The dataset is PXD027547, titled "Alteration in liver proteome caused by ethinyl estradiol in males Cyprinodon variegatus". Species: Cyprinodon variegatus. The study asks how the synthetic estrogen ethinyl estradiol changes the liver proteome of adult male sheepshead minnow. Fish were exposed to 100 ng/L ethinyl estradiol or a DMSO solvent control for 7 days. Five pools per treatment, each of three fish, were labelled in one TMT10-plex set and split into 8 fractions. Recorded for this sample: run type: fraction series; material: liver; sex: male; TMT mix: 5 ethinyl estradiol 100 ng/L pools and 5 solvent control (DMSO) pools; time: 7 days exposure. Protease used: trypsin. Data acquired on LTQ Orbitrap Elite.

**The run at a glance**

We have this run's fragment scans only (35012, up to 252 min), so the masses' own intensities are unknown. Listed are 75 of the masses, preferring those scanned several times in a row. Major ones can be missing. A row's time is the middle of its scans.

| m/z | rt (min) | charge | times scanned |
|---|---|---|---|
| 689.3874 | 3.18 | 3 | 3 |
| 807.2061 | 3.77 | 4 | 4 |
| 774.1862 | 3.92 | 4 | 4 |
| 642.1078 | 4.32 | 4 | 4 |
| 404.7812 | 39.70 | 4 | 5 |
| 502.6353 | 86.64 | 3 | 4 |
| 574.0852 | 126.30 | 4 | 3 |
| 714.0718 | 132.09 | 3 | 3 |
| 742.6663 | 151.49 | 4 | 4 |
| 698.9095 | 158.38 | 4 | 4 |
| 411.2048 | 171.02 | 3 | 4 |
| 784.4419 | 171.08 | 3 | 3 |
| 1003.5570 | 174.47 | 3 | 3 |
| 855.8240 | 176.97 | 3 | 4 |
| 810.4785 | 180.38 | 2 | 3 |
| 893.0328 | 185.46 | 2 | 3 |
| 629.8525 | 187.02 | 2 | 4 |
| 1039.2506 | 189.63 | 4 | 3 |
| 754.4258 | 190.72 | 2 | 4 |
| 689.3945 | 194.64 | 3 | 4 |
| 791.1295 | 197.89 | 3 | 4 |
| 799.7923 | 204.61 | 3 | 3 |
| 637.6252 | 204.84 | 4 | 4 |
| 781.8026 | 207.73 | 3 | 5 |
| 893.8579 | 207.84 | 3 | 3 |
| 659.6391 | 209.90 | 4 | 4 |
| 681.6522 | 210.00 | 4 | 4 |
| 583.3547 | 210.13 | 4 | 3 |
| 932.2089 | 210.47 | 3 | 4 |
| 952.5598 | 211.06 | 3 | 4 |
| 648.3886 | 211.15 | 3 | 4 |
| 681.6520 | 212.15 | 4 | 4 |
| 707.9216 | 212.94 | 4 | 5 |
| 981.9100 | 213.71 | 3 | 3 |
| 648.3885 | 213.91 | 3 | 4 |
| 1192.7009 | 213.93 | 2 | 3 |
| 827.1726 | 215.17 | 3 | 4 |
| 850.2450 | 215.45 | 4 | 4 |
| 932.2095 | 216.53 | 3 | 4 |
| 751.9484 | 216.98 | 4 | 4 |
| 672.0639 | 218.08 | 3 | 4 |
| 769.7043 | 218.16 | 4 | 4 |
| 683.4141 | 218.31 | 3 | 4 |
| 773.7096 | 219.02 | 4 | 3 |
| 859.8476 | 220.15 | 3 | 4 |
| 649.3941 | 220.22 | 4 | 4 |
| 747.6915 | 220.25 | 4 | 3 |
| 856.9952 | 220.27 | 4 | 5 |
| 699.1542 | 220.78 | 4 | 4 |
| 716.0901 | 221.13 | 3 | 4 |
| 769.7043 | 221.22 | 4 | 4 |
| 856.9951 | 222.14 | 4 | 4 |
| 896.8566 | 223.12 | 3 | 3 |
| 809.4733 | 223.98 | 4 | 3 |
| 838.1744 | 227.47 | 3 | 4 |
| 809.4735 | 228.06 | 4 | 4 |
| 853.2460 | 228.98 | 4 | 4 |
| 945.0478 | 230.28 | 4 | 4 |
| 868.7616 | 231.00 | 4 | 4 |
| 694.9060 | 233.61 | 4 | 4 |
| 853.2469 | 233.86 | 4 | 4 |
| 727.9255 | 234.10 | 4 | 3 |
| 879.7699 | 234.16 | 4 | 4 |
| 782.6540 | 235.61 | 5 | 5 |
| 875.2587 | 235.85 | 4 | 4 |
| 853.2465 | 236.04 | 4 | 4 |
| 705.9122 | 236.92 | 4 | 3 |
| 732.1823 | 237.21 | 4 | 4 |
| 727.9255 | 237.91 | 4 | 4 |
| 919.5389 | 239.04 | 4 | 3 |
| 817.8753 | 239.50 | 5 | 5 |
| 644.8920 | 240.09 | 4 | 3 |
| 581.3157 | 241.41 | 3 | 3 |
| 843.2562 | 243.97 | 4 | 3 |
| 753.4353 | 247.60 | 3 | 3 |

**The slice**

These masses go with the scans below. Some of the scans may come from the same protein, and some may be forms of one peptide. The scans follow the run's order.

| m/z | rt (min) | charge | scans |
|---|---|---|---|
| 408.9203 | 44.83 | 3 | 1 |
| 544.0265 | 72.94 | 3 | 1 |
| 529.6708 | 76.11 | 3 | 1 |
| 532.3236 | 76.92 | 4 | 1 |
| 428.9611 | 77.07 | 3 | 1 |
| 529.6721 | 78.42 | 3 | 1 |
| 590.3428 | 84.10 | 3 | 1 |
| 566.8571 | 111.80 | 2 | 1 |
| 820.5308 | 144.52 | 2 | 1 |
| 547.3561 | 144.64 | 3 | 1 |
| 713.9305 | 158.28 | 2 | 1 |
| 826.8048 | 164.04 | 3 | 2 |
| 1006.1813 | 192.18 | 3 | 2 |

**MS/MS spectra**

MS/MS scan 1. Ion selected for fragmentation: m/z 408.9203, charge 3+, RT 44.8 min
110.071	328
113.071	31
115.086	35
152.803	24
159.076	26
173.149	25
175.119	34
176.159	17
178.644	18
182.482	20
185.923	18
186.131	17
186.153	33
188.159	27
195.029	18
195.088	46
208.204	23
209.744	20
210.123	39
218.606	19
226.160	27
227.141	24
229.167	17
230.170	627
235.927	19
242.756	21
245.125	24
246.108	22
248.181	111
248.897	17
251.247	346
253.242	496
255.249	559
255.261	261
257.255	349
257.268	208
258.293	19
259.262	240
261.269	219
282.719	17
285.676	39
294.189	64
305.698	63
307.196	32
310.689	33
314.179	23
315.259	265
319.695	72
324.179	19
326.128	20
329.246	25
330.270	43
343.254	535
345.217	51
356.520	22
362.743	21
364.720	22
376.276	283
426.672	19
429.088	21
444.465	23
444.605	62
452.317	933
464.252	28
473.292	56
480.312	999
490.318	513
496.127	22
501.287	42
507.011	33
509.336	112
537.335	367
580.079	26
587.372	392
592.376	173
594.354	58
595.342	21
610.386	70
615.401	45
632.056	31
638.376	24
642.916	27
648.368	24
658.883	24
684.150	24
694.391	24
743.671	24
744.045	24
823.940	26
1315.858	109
Plausible peptides:
1) [TMT6plex]-LHGTPNK[TMT6plex] (98%)
Annotation:
* 376.276 = y1
* 490.318 = y2
* 587.372 = y3
* 294.189 = y3++
* 343.254 = b1
* 480.312 = b2
* 537.335 = b3
* 638.376 = b4
* 319.695 = b4++
* 473.292 = y2-NH3
* 285.676 = y3-NH3++
* 310.689 = b4-H2O++
* 315.259 = a1
* 452.317 = a2
* 509.336 = a3
* 610.386 = a4
* 159.076 = int GT
* 195.088 = int HG
* 110.071 = imm H
* 230.170 = tag ion

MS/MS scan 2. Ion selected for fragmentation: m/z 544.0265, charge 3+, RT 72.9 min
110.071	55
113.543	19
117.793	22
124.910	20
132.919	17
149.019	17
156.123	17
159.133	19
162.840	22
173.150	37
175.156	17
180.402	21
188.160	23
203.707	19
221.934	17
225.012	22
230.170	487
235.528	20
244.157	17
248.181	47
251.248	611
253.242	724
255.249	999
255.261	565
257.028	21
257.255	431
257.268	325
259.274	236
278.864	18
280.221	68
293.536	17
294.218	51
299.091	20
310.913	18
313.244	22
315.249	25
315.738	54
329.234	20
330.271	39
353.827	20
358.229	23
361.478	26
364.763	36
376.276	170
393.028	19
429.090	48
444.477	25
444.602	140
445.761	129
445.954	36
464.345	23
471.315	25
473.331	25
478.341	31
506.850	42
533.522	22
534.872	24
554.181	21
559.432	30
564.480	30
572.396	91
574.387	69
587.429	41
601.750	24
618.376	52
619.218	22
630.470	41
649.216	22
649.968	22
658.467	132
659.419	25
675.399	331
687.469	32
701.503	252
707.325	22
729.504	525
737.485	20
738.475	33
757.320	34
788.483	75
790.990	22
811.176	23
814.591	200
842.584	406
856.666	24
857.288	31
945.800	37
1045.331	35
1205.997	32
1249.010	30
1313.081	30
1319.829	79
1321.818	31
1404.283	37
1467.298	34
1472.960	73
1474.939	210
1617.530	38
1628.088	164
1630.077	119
Plausible peptides:
1) [TMT6plex]-K[TMT6plex]AALIGGGQK[TMT6plex] (99%)
Annotation:
* 376.276 = y1
* 618.376 = y4
* 675.399 = y5
* 788.483 = y6
* 587.429 = b1
* 294.218 = b1++
* 658.467 = b2
* 729.504 = b3
* 842.584 = b4
* 478.341 = b5++
* 506.850 = b6++
* 244.157 = y2-NH3++
* 559.432 = a1
* 630.470 = a2
* 701.503 = a3
* 814.591 = a4
* 230.170 = tag ion

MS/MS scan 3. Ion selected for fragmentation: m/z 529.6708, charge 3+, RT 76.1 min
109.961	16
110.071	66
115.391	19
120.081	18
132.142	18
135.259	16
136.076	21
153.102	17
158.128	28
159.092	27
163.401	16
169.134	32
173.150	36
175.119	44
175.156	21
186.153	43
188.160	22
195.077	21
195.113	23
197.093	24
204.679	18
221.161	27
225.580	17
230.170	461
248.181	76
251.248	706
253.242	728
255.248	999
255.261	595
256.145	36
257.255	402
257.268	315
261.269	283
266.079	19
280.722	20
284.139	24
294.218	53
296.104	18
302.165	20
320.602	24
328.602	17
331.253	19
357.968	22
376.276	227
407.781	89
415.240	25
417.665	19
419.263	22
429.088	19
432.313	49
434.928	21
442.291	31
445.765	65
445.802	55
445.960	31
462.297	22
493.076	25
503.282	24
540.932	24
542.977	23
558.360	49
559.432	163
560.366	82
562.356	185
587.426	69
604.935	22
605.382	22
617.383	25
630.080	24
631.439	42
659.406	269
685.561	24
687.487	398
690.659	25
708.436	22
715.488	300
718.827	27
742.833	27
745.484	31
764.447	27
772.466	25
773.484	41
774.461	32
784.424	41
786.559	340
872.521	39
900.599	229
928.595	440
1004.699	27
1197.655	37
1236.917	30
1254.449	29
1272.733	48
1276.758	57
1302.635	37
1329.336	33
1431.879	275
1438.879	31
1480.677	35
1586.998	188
Plausible peptides:
1) [TMT6plex]-K[TMT6plex]QVNPWK[TMT6plex] (98%)
Annotation:
* 376.276 = y1
* 562.356 = y2
* 659.406 = y3
* 872.521 = y5
* 587.426 = b1
* 294.218 = b1++
* 715.488 = b2
* 407.781 = b3++
* 928.595 = b4
* 559.432 = a1
* 687.487 = a2
* 786.559 = a3
* 900.599 = a4
* 1586.998 = precursor
* 159.092 = imm W
* 230.170 = tag ion

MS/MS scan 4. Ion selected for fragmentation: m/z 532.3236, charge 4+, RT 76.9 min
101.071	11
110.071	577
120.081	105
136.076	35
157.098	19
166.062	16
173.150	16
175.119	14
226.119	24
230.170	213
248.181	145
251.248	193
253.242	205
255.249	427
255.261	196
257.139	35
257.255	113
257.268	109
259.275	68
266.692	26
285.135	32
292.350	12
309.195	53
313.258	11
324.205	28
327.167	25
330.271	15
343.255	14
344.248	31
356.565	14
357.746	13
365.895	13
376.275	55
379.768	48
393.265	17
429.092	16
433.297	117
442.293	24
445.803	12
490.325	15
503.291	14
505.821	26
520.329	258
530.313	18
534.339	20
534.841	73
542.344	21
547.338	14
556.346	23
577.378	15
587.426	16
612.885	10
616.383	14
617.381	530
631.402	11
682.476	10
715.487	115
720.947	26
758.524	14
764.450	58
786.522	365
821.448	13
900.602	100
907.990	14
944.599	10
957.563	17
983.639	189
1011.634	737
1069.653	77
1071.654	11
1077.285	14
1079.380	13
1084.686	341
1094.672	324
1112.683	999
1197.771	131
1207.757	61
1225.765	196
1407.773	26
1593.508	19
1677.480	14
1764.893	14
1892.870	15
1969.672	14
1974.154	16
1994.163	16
Plausible peptides:
1) [TMT6plex]-K[TMT6plex]QAPQTIHFPSGK[TMT6plex] (99%)
Annotation:
* 376.275 = y1
* 433.297 = y2
* 520.329 = y3
* 617.381 = y4
* 309.195 = y4++
* 764.450 = y5
* 587.426 = b1
* 715.487 = b2
* 786.522 = b3
* 442.293 = b4++
* 1011.634 = b5
* 1112.683 = b6
* 1225.765 = b7
* 1094.672 = b6-H2O
* 1207.757 = b7-H2O
* 758.524 = a3
* 983.639 = a5
* 1084.686 = a6
* 1197.771 = a7
* 226.119 = int PQ
* 257.139 = int HF-CO
* 285.135 = int HF
* 327.167 = int PQT
* 101.071 = imm Q
* 110.071 = imm H
* 120.081 = imm F
* 230.170 = tag ion

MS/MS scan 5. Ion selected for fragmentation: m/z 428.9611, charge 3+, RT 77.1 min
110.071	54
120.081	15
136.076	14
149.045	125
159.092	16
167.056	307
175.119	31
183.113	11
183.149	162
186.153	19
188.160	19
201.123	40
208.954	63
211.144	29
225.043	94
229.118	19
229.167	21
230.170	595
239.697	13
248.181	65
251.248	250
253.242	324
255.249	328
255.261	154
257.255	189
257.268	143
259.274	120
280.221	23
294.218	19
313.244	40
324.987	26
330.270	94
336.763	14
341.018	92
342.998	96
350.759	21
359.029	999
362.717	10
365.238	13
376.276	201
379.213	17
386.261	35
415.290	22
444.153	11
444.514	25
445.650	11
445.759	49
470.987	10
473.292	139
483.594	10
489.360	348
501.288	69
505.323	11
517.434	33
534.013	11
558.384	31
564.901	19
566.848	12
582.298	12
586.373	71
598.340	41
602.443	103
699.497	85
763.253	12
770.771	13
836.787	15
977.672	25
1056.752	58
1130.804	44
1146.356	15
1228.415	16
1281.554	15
Plausible peptides:
1) [TMT6plex]-VSGLPLLK[TMT6plex] (80%)
Annotation:
* 376.276 = y1
* 489.360 = y2
* 602.443 = y3
* 699.497 = y4
* 473.292 = b3
* 586.373 = b4
* 558.384 = a4
* 230.170 = tag ion

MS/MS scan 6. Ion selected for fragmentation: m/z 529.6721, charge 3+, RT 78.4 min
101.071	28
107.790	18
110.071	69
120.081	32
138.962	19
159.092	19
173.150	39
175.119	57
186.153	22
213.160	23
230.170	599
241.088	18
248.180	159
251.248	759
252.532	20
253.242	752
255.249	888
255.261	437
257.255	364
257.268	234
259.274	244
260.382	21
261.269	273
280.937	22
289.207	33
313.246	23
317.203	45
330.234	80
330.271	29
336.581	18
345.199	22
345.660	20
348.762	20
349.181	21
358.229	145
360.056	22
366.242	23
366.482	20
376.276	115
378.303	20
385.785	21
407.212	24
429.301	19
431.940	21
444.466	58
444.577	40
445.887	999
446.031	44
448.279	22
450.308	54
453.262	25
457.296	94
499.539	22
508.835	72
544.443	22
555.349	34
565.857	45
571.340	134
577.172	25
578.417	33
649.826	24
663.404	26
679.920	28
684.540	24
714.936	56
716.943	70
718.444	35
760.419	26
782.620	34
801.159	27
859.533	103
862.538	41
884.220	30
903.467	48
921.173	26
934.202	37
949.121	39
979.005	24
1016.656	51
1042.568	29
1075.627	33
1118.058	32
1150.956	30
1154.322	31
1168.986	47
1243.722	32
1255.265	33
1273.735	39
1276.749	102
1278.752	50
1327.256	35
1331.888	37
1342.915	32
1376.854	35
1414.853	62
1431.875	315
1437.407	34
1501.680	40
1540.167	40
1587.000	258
Plausible peptides:
1) [TMT6plex]-QVNPWK[TMT6plex]K[TMT6plex] (30%)
Annotation:
* 376.276 = y1
* 1016.656 = y4
* 508.835 = y4++
* 565.857 = y5++
* 358.229 = b1
* 457.296 = b2
* 571.340 = b3
* 330.234 = a1
* 429.301 = a2
* 1587.000 = precursor
* 101.071 = imm Q
* 159.092 = imm W
* 230.170 = tag ion

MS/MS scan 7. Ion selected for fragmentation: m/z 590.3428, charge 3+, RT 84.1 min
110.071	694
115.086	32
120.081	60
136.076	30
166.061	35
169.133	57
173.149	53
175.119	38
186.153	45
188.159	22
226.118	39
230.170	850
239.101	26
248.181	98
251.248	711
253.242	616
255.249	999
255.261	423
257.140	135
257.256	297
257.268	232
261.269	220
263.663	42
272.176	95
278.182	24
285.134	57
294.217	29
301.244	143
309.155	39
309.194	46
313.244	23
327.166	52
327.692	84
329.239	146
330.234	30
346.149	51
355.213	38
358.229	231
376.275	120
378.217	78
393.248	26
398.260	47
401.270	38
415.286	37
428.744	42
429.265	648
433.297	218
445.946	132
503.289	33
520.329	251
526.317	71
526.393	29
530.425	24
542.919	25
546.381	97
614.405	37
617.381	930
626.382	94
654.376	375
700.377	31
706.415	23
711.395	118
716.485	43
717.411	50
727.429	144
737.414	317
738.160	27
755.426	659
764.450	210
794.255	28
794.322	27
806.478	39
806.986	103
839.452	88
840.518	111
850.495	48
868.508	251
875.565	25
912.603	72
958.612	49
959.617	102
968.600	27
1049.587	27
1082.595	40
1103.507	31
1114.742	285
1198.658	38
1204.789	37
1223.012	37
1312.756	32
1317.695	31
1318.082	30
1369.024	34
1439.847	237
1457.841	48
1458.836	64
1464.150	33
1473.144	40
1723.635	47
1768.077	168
Compared with scan 4, this peptide measures about 357.26 Da lighter. Recurring here: scan 4's y1, y2, y3, y4, y4++ and y5. Shifted by that mass: that scan's b2 to 358.229 (b1 here), b3 to 429.265 (b2 here), b5 to 654.376 (b4 here), b6 to 755.426 (b5 here), b7 to 868.508 (b6 here).
Plausible peptides:
1) [TMT6plex]-QAPQTIHFPSGK[TMT6plex] (99%)
Annotation:
* 376.275 = y1
* 433.297 = y2
* 520.329 = y3
* 617.381 = y4
* 309.194 = y4++
* 764.450 = y5
* 358.229 = b1
* 429.265 = b2
* 526.317 = b3
* 654.376 = b4
* 755.426 = b5
* 868.508 = b6
* 503.289 = b7++
* 415.286 = y2-H2O
* 737.414 = b5-H2O
* 850.495 = b6-H2O
* 330.234 = a1
* 401.270 = a2
* 626.382 = a4
* 727.429 = a5
* 840.518 = a6
* 309.155 = int PQT-H2O
* 327.166 = int PQT
* 110.071 = imm H
* 120.081 = imm F
* 230.170 = tag ion

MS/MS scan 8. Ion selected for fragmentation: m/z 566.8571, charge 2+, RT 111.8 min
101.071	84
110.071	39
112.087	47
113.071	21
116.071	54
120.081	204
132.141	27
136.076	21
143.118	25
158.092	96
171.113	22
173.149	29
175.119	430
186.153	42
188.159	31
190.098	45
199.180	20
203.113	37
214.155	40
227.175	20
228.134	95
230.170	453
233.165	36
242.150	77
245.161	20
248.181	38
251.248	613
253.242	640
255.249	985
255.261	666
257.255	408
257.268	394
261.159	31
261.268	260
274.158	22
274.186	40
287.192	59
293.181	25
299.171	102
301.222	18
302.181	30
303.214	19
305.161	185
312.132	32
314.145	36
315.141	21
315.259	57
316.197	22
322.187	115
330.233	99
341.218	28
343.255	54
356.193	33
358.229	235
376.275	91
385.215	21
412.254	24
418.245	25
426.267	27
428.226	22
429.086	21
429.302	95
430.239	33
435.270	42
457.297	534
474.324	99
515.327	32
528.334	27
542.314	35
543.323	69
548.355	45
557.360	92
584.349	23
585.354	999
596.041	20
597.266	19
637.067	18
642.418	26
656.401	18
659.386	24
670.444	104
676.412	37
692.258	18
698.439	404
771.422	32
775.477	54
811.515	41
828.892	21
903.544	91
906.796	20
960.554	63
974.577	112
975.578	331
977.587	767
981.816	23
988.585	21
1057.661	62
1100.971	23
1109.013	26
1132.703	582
Plausible peptides:
1) [TMT6plex]-GAVQIIFR (99%)
Annotation:
* 175.119 = y1
* 322.187 = y2
* 435.270 = y3
* 548.355 = y4
* 676.412 = y5
* 775.477 = y6
* 287.192 = b1
* 358.229 = b2
* 457.297 = b3
* 585.354 = b4
* 698.439 = b5
* 811.515 = b6
* 158.092 = y1-NH3
* 305.161 = y2-NH3
* 418.245 = y3-NH3
* 659.386 = y5-NH3
* 330.233 = a2
* 429.302 = a3
* 557.360 = a4
* 670.444 = a5
* 1132.703 = precursor
* 299.171 = int AVQ
* 341.218 = int VQI
* 412.254 = int AVQI
* 101.071 = imm Q
* 112.087 = imm R-NH3
* 120.081 = imm F
* 230.170 = tag ion

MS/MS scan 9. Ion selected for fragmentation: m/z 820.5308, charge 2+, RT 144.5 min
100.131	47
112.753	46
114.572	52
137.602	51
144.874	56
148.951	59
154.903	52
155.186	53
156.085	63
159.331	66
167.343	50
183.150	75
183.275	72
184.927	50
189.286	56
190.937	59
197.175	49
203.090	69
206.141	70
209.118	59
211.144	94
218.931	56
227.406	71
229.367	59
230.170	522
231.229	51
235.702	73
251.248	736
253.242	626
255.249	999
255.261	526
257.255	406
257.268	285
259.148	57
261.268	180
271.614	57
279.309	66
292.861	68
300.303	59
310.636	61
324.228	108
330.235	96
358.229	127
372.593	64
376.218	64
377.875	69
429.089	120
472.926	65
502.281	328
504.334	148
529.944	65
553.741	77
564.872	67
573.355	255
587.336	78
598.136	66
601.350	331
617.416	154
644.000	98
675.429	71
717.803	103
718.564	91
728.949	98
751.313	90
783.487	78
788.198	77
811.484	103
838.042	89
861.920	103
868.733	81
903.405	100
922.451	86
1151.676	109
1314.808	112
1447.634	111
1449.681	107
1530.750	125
Plausible peptides:
1) [TMT6plex]-QSGVPLLVLAGK[TMT6plex] (90%)
Annotation:
* 504.334 = y3
* 617.416 = y4
* 358.229 = b1
* 502.281 = b3
* 601.350 = b4
* 811.484 = b6
* 330.235 = a1
* 573.355 = a4
* 783.487 = a6
* 230.170 = tag ion

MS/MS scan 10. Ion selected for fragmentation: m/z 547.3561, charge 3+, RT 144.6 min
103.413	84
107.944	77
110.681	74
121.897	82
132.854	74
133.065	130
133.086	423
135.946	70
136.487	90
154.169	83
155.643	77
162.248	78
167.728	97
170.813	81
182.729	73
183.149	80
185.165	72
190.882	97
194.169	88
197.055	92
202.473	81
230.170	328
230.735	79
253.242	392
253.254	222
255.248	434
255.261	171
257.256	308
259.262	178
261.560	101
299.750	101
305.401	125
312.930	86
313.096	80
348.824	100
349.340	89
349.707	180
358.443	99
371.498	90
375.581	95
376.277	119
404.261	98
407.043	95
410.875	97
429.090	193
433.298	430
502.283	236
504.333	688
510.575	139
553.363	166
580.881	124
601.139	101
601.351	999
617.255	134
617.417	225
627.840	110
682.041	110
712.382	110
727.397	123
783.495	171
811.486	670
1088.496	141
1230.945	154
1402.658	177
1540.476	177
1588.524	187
The same neutral mass as scan 9, at another charge and at about the same time. Shared peaks include scan 9's b3, b4, b6, y3 and y4.
Plausible peptides:
1) [TMT6plex]-QSGVPLLVLAGK[TMT6plex] (99%)
Annotation:
* 376.277 = y1
* 433.298 = y2
* 504.333 = y3
* 617.417 = y4
* 502.283 = b3
* 601.351 = b4
* 811.486 = b6
* 783.495 = a6
* 230.170 = tag ion

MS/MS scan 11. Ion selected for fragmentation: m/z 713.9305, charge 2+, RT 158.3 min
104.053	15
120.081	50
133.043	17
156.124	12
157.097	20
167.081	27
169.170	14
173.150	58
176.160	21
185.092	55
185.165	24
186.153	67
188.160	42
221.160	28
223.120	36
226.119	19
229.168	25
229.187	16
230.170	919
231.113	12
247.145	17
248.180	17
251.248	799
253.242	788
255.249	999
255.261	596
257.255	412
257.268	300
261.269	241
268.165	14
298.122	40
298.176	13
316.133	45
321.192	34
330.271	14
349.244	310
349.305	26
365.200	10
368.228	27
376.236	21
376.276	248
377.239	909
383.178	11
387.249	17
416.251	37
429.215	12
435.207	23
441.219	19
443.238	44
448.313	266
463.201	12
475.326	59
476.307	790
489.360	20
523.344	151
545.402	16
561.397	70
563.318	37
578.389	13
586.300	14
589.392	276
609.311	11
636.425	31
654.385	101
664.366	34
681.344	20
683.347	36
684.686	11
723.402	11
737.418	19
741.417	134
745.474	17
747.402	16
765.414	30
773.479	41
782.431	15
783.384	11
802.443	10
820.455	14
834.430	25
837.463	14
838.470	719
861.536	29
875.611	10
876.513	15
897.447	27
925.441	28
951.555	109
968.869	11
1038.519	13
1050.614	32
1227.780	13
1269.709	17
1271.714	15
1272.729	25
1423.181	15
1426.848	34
Plausible peptides:
1) [TMT6plex]-FVIPSMFK[TMT6plex] (99%)
Annotation:
* 376.276 = y1
* 523.344 = y2
* 654.385 = y3
* 741.417 = y4
* 838.470 = y5
* 951.555 = y6
* 1050.614 = y7
* 377.239 = b1
* 476.307 = b2
* 589.392 = b3
* 773.479 = b5
* 723.402 = y4-H2O
* 820.455 = y5-H2O
* 349.244 = a1
* 448.313 = a2
* 561.397 = a3
* 1426.848 = precursor
* 298.122 = int PSM-H2O
* 298.176 = int IPS
* 316.133 = int PSM
* 429.215 = int IPSM
* 463.201 = int PSMF
* 104.053 = imm M
* 120.081 = imm F
* 230.170 = tag ion
Another precursor seems to contribute: [TMT6plex]-WFTTC[Carbamidomethyl]INQPQFLK[TMT6plex] [z=3] - y2 489.360, b2 563.318, y3 636.425, b3 664.366, b4 765.414, y5 861.536, b5 925.441

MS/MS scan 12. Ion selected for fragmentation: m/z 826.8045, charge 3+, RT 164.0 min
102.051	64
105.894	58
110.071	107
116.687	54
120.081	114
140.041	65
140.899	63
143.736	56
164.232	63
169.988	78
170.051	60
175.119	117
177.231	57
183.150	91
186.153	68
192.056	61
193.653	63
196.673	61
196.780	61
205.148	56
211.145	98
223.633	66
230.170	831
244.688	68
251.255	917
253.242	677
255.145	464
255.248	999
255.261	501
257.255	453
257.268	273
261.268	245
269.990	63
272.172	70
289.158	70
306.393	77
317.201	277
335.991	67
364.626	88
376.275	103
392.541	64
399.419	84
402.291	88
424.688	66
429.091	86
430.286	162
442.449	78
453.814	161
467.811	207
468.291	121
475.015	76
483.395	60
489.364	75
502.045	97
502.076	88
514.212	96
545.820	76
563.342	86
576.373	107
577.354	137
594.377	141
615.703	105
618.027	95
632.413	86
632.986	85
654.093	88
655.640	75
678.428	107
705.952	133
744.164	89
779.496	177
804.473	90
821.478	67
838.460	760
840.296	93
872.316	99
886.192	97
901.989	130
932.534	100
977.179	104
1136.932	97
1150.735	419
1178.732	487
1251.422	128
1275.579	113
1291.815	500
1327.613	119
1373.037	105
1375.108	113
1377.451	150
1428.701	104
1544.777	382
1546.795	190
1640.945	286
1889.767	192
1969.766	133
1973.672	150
Plausible peptides:
1) [TMT6plex]-SIFK[TMT6plex]PFIFSDC[Carbamidomethyl]PIPVPR (99%)
Annotation:
* 175.119 = y1
* 272.172 = y2
* 468.291 = y4
* 678.428 = y6
* 838.460 = y7
* 1544.777 = y13
* 317.201 = b1
* 430.286 = b2
* 577.354 = b3
* 467.811 = b4++
* 1178.732 = b6
* 1291.815 = b7
* 1640.945 = b10
* 255.145 = y2-NH3
* 402.291 = a2
* 1150.735 = a6
* 120.081 = imm F
* 230.170 = tag ion

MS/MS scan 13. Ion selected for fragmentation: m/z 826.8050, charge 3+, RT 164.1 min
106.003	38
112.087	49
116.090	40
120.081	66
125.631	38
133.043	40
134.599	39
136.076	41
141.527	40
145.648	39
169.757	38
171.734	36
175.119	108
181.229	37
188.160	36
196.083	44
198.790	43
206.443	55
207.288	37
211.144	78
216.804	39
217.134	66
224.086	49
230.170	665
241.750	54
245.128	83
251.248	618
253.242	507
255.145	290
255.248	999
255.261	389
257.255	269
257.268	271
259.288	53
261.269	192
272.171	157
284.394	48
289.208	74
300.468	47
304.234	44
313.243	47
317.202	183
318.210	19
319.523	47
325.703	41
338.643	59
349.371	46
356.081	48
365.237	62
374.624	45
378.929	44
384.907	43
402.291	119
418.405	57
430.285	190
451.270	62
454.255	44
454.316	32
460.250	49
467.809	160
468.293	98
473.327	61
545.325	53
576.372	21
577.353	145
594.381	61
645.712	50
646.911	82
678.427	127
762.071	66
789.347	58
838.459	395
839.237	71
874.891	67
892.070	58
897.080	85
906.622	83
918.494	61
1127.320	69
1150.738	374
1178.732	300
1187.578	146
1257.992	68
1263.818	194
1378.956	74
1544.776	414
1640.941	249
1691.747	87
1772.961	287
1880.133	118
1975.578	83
Same precursor as scan 12 and at about the same time. Shared peaks include scan 12's b6, b10, y1, y2, y4, y6, y7 and y13.
Plausible peptides:
1) [TMT6plex]-SIFK[TMT6plex]PFIFSDC[Carbamidomethyl]PIPVPR (99%)
Annotation:
* 175.119 = y1
* 272.171 = y2
* 468.293 = y4
* 678.427 = y6
* 838.459 = y7
* 1187.578 = y10
* 1544.776 = y13
* 317.202 = b1
* 430.285 = b2
* 577.353 = b3
* 467.809 = b4++
* 1178.732 = b6
* 1640.941 = b10
* 255.145 = y2-NH3
* 451.270 = y4-NH3
* 289.208 = a1
* 402.291 = a2
* 1150.738 = a6
* 112.087 = imm R-NH3
* 120.081 = imm F
* 133.043 = imm C(cam)
* 230.170 = tag ion

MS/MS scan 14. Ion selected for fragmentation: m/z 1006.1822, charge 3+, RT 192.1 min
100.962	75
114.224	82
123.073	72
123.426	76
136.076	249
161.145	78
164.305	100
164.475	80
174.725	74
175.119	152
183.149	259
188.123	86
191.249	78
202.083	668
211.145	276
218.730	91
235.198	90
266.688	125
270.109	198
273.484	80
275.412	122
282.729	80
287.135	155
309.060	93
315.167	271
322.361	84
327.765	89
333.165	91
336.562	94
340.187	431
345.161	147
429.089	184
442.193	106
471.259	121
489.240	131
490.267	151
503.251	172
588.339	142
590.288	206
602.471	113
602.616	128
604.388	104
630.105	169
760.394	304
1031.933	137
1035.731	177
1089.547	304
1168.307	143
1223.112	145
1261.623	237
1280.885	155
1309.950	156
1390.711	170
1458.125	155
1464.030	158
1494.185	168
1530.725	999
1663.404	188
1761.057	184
Plausible peptides:
1) SNLVGMGVIPLEYLPGDTAESLGLTGQER (90%)
Annotation:
* 175.119 = y1
* 489.240 = y4
* 590.288 = y5
* 760.394 = y7
* 1089.547 = y10
* 1261.623 = y12
* 1530.725 = y15
* 202.083 = b2
* 315.167 = b3
* 471.259 = b5
* 287.135 = y2-NH3
* 270.109 = int PGD
* 340.187 = int PLE
* 345.161 = int VGMG
* 442.193 = int PGDTA
* 503.251 = int PLEY
* 136.076 = imm Y

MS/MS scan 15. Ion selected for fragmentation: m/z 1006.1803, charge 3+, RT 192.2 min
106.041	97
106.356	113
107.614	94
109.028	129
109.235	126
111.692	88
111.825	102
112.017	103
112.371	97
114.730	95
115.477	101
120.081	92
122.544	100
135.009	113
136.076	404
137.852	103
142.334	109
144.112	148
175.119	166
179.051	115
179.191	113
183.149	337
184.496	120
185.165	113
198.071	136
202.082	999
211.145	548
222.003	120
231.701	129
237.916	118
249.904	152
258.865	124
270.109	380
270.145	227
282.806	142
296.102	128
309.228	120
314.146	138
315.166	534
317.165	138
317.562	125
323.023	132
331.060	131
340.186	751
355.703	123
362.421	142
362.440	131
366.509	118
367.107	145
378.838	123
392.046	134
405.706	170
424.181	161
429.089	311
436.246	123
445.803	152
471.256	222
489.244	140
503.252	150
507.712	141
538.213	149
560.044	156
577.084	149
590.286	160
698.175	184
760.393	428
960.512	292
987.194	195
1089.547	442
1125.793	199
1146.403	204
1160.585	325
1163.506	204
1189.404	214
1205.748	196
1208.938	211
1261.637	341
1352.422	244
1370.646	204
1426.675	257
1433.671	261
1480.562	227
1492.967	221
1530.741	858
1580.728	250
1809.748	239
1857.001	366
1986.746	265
The same precursor as scan 14 and at about the same time. Recurring here: scan 14's b5, y1, y4, y5, y7, y10, y12 and y15.
Plausible peptides:
1) SNLVGMGVIPLEYLPGDTAESLGLTGQER (90%)
Annotation:
* 175.119 = y1
* 489.244 = y4
* 590.286 = y5
* 760.393 = y7
* 960.512 = y9
* 1089.547 = y10
* 1160.585 = y11
* 1261.637 = y12
* 1433.671 = y14
* 1530.741 = y15
* 202.082 = b2
* 315.166 = b3
* 471.256 = b5
* 270.109 = int PGD
* 340.186 = int PLE
* 503.252 = int PLEY
* 136.076 = imm Y

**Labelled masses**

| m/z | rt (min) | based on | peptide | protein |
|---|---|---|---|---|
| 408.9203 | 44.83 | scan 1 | [TMT6plex]-LHGTPNK[TMT6plex] | aconitate hydratase (A0A3Q2DEW0) |
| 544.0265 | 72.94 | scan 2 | [TMT6plex]-K[TMT6plex]AALIGGGQK[TMT6plex] | Propionyl-CoA carboxylase beta chain, mitochondrial (A0A3Q2DBE6) |
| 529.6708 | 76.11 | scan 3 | [TMT6plex]-K[TMT6plex]QVNPWK[TMT6plex] | Propionyl-CoA carboxylase beta chain, mitochondrial (A0A3Q2DBE6) |
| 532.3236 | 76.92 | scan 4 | [TMT6plex]-K[TMT6plex]QAPQTIHFPSGK[TMT6plex] | aconitate hydratase (A0A3Q2DEW0) |
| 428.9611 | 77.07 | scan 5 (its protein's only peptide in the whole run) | [TMT6plex]-VSGLPLLK[TMT6plex] (uncertain) | Crystallin beta-gamma domain containing 1 (A0A3Q2CK80), if the peptide is right (rests on one peptide) |
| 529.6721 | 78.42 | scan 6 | [TMT6plex]-QVNPWK[TMT6plex]K[TMT6plex] (only a guess) | Propionyl-CoA carboxylase beta chain, mitochondrial (A0A3Q2DBE6), if the peptide is right |
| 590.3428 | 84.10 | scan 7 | [TMT6plex]-QAPQTIHFPSGK[TMT6plex] | aconitate hydratase (A0A3Q2DEW0) |
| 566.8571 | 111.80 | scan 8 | [TMT6plex]-GAVQIIFR | Propionyl-CoA carboxylase beta chain, mitochondrial (A0A3Q2DBE6) |
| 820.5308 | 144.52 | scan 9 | [TMT6plex]-QSGVPLLVLAGK[TMT6plex] | aconitate hydratase (A0A3Q2DEW0) |
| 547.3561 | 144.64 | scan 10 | [TMT6plex]-QSGVPLLVLAGK[TMT6plex] | aconitate hydratase (A0A3Q2DEW0) |
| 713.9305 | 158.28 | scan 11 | [TMT6plex]-FVIPSMFK[TMT6plex] | aconitate hydratase (A0A3Q2DEW0) |
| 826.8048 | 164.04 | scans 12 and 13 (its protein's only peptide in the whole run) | [TMT6plex]-SIFK[TMT6plex]PFIFSDC[Carbamidomethyl]PIPVPR | Secernin-2 (A0A3Q2DVV1) (rests on one peptide) |
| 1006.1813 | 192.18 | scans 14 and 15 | SNLVGMGVIPLEYLPGDTAESLGLTGQER | aconitate hydratase (A0A3Q2DEW0) |

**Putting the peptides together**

- Scans 1, 4, 7, 9, 10, 11, 14 and 15: 6 peptides of aconitate hydratase (A0A3Q2DEW0). These scans cover residues 251-257, 570-577, 703-715, 728-739 and 773-801 of its 857 residues.
- Scans 2, 3 and 8: 3 peptides of Propionyl-CoA carboxylase beta chain, mitochondrial (A0A3Q2DBE6). These scans cover residues 65-74, 488-495 and 547-553 of its 560 residues. Scan 6 may belong here too.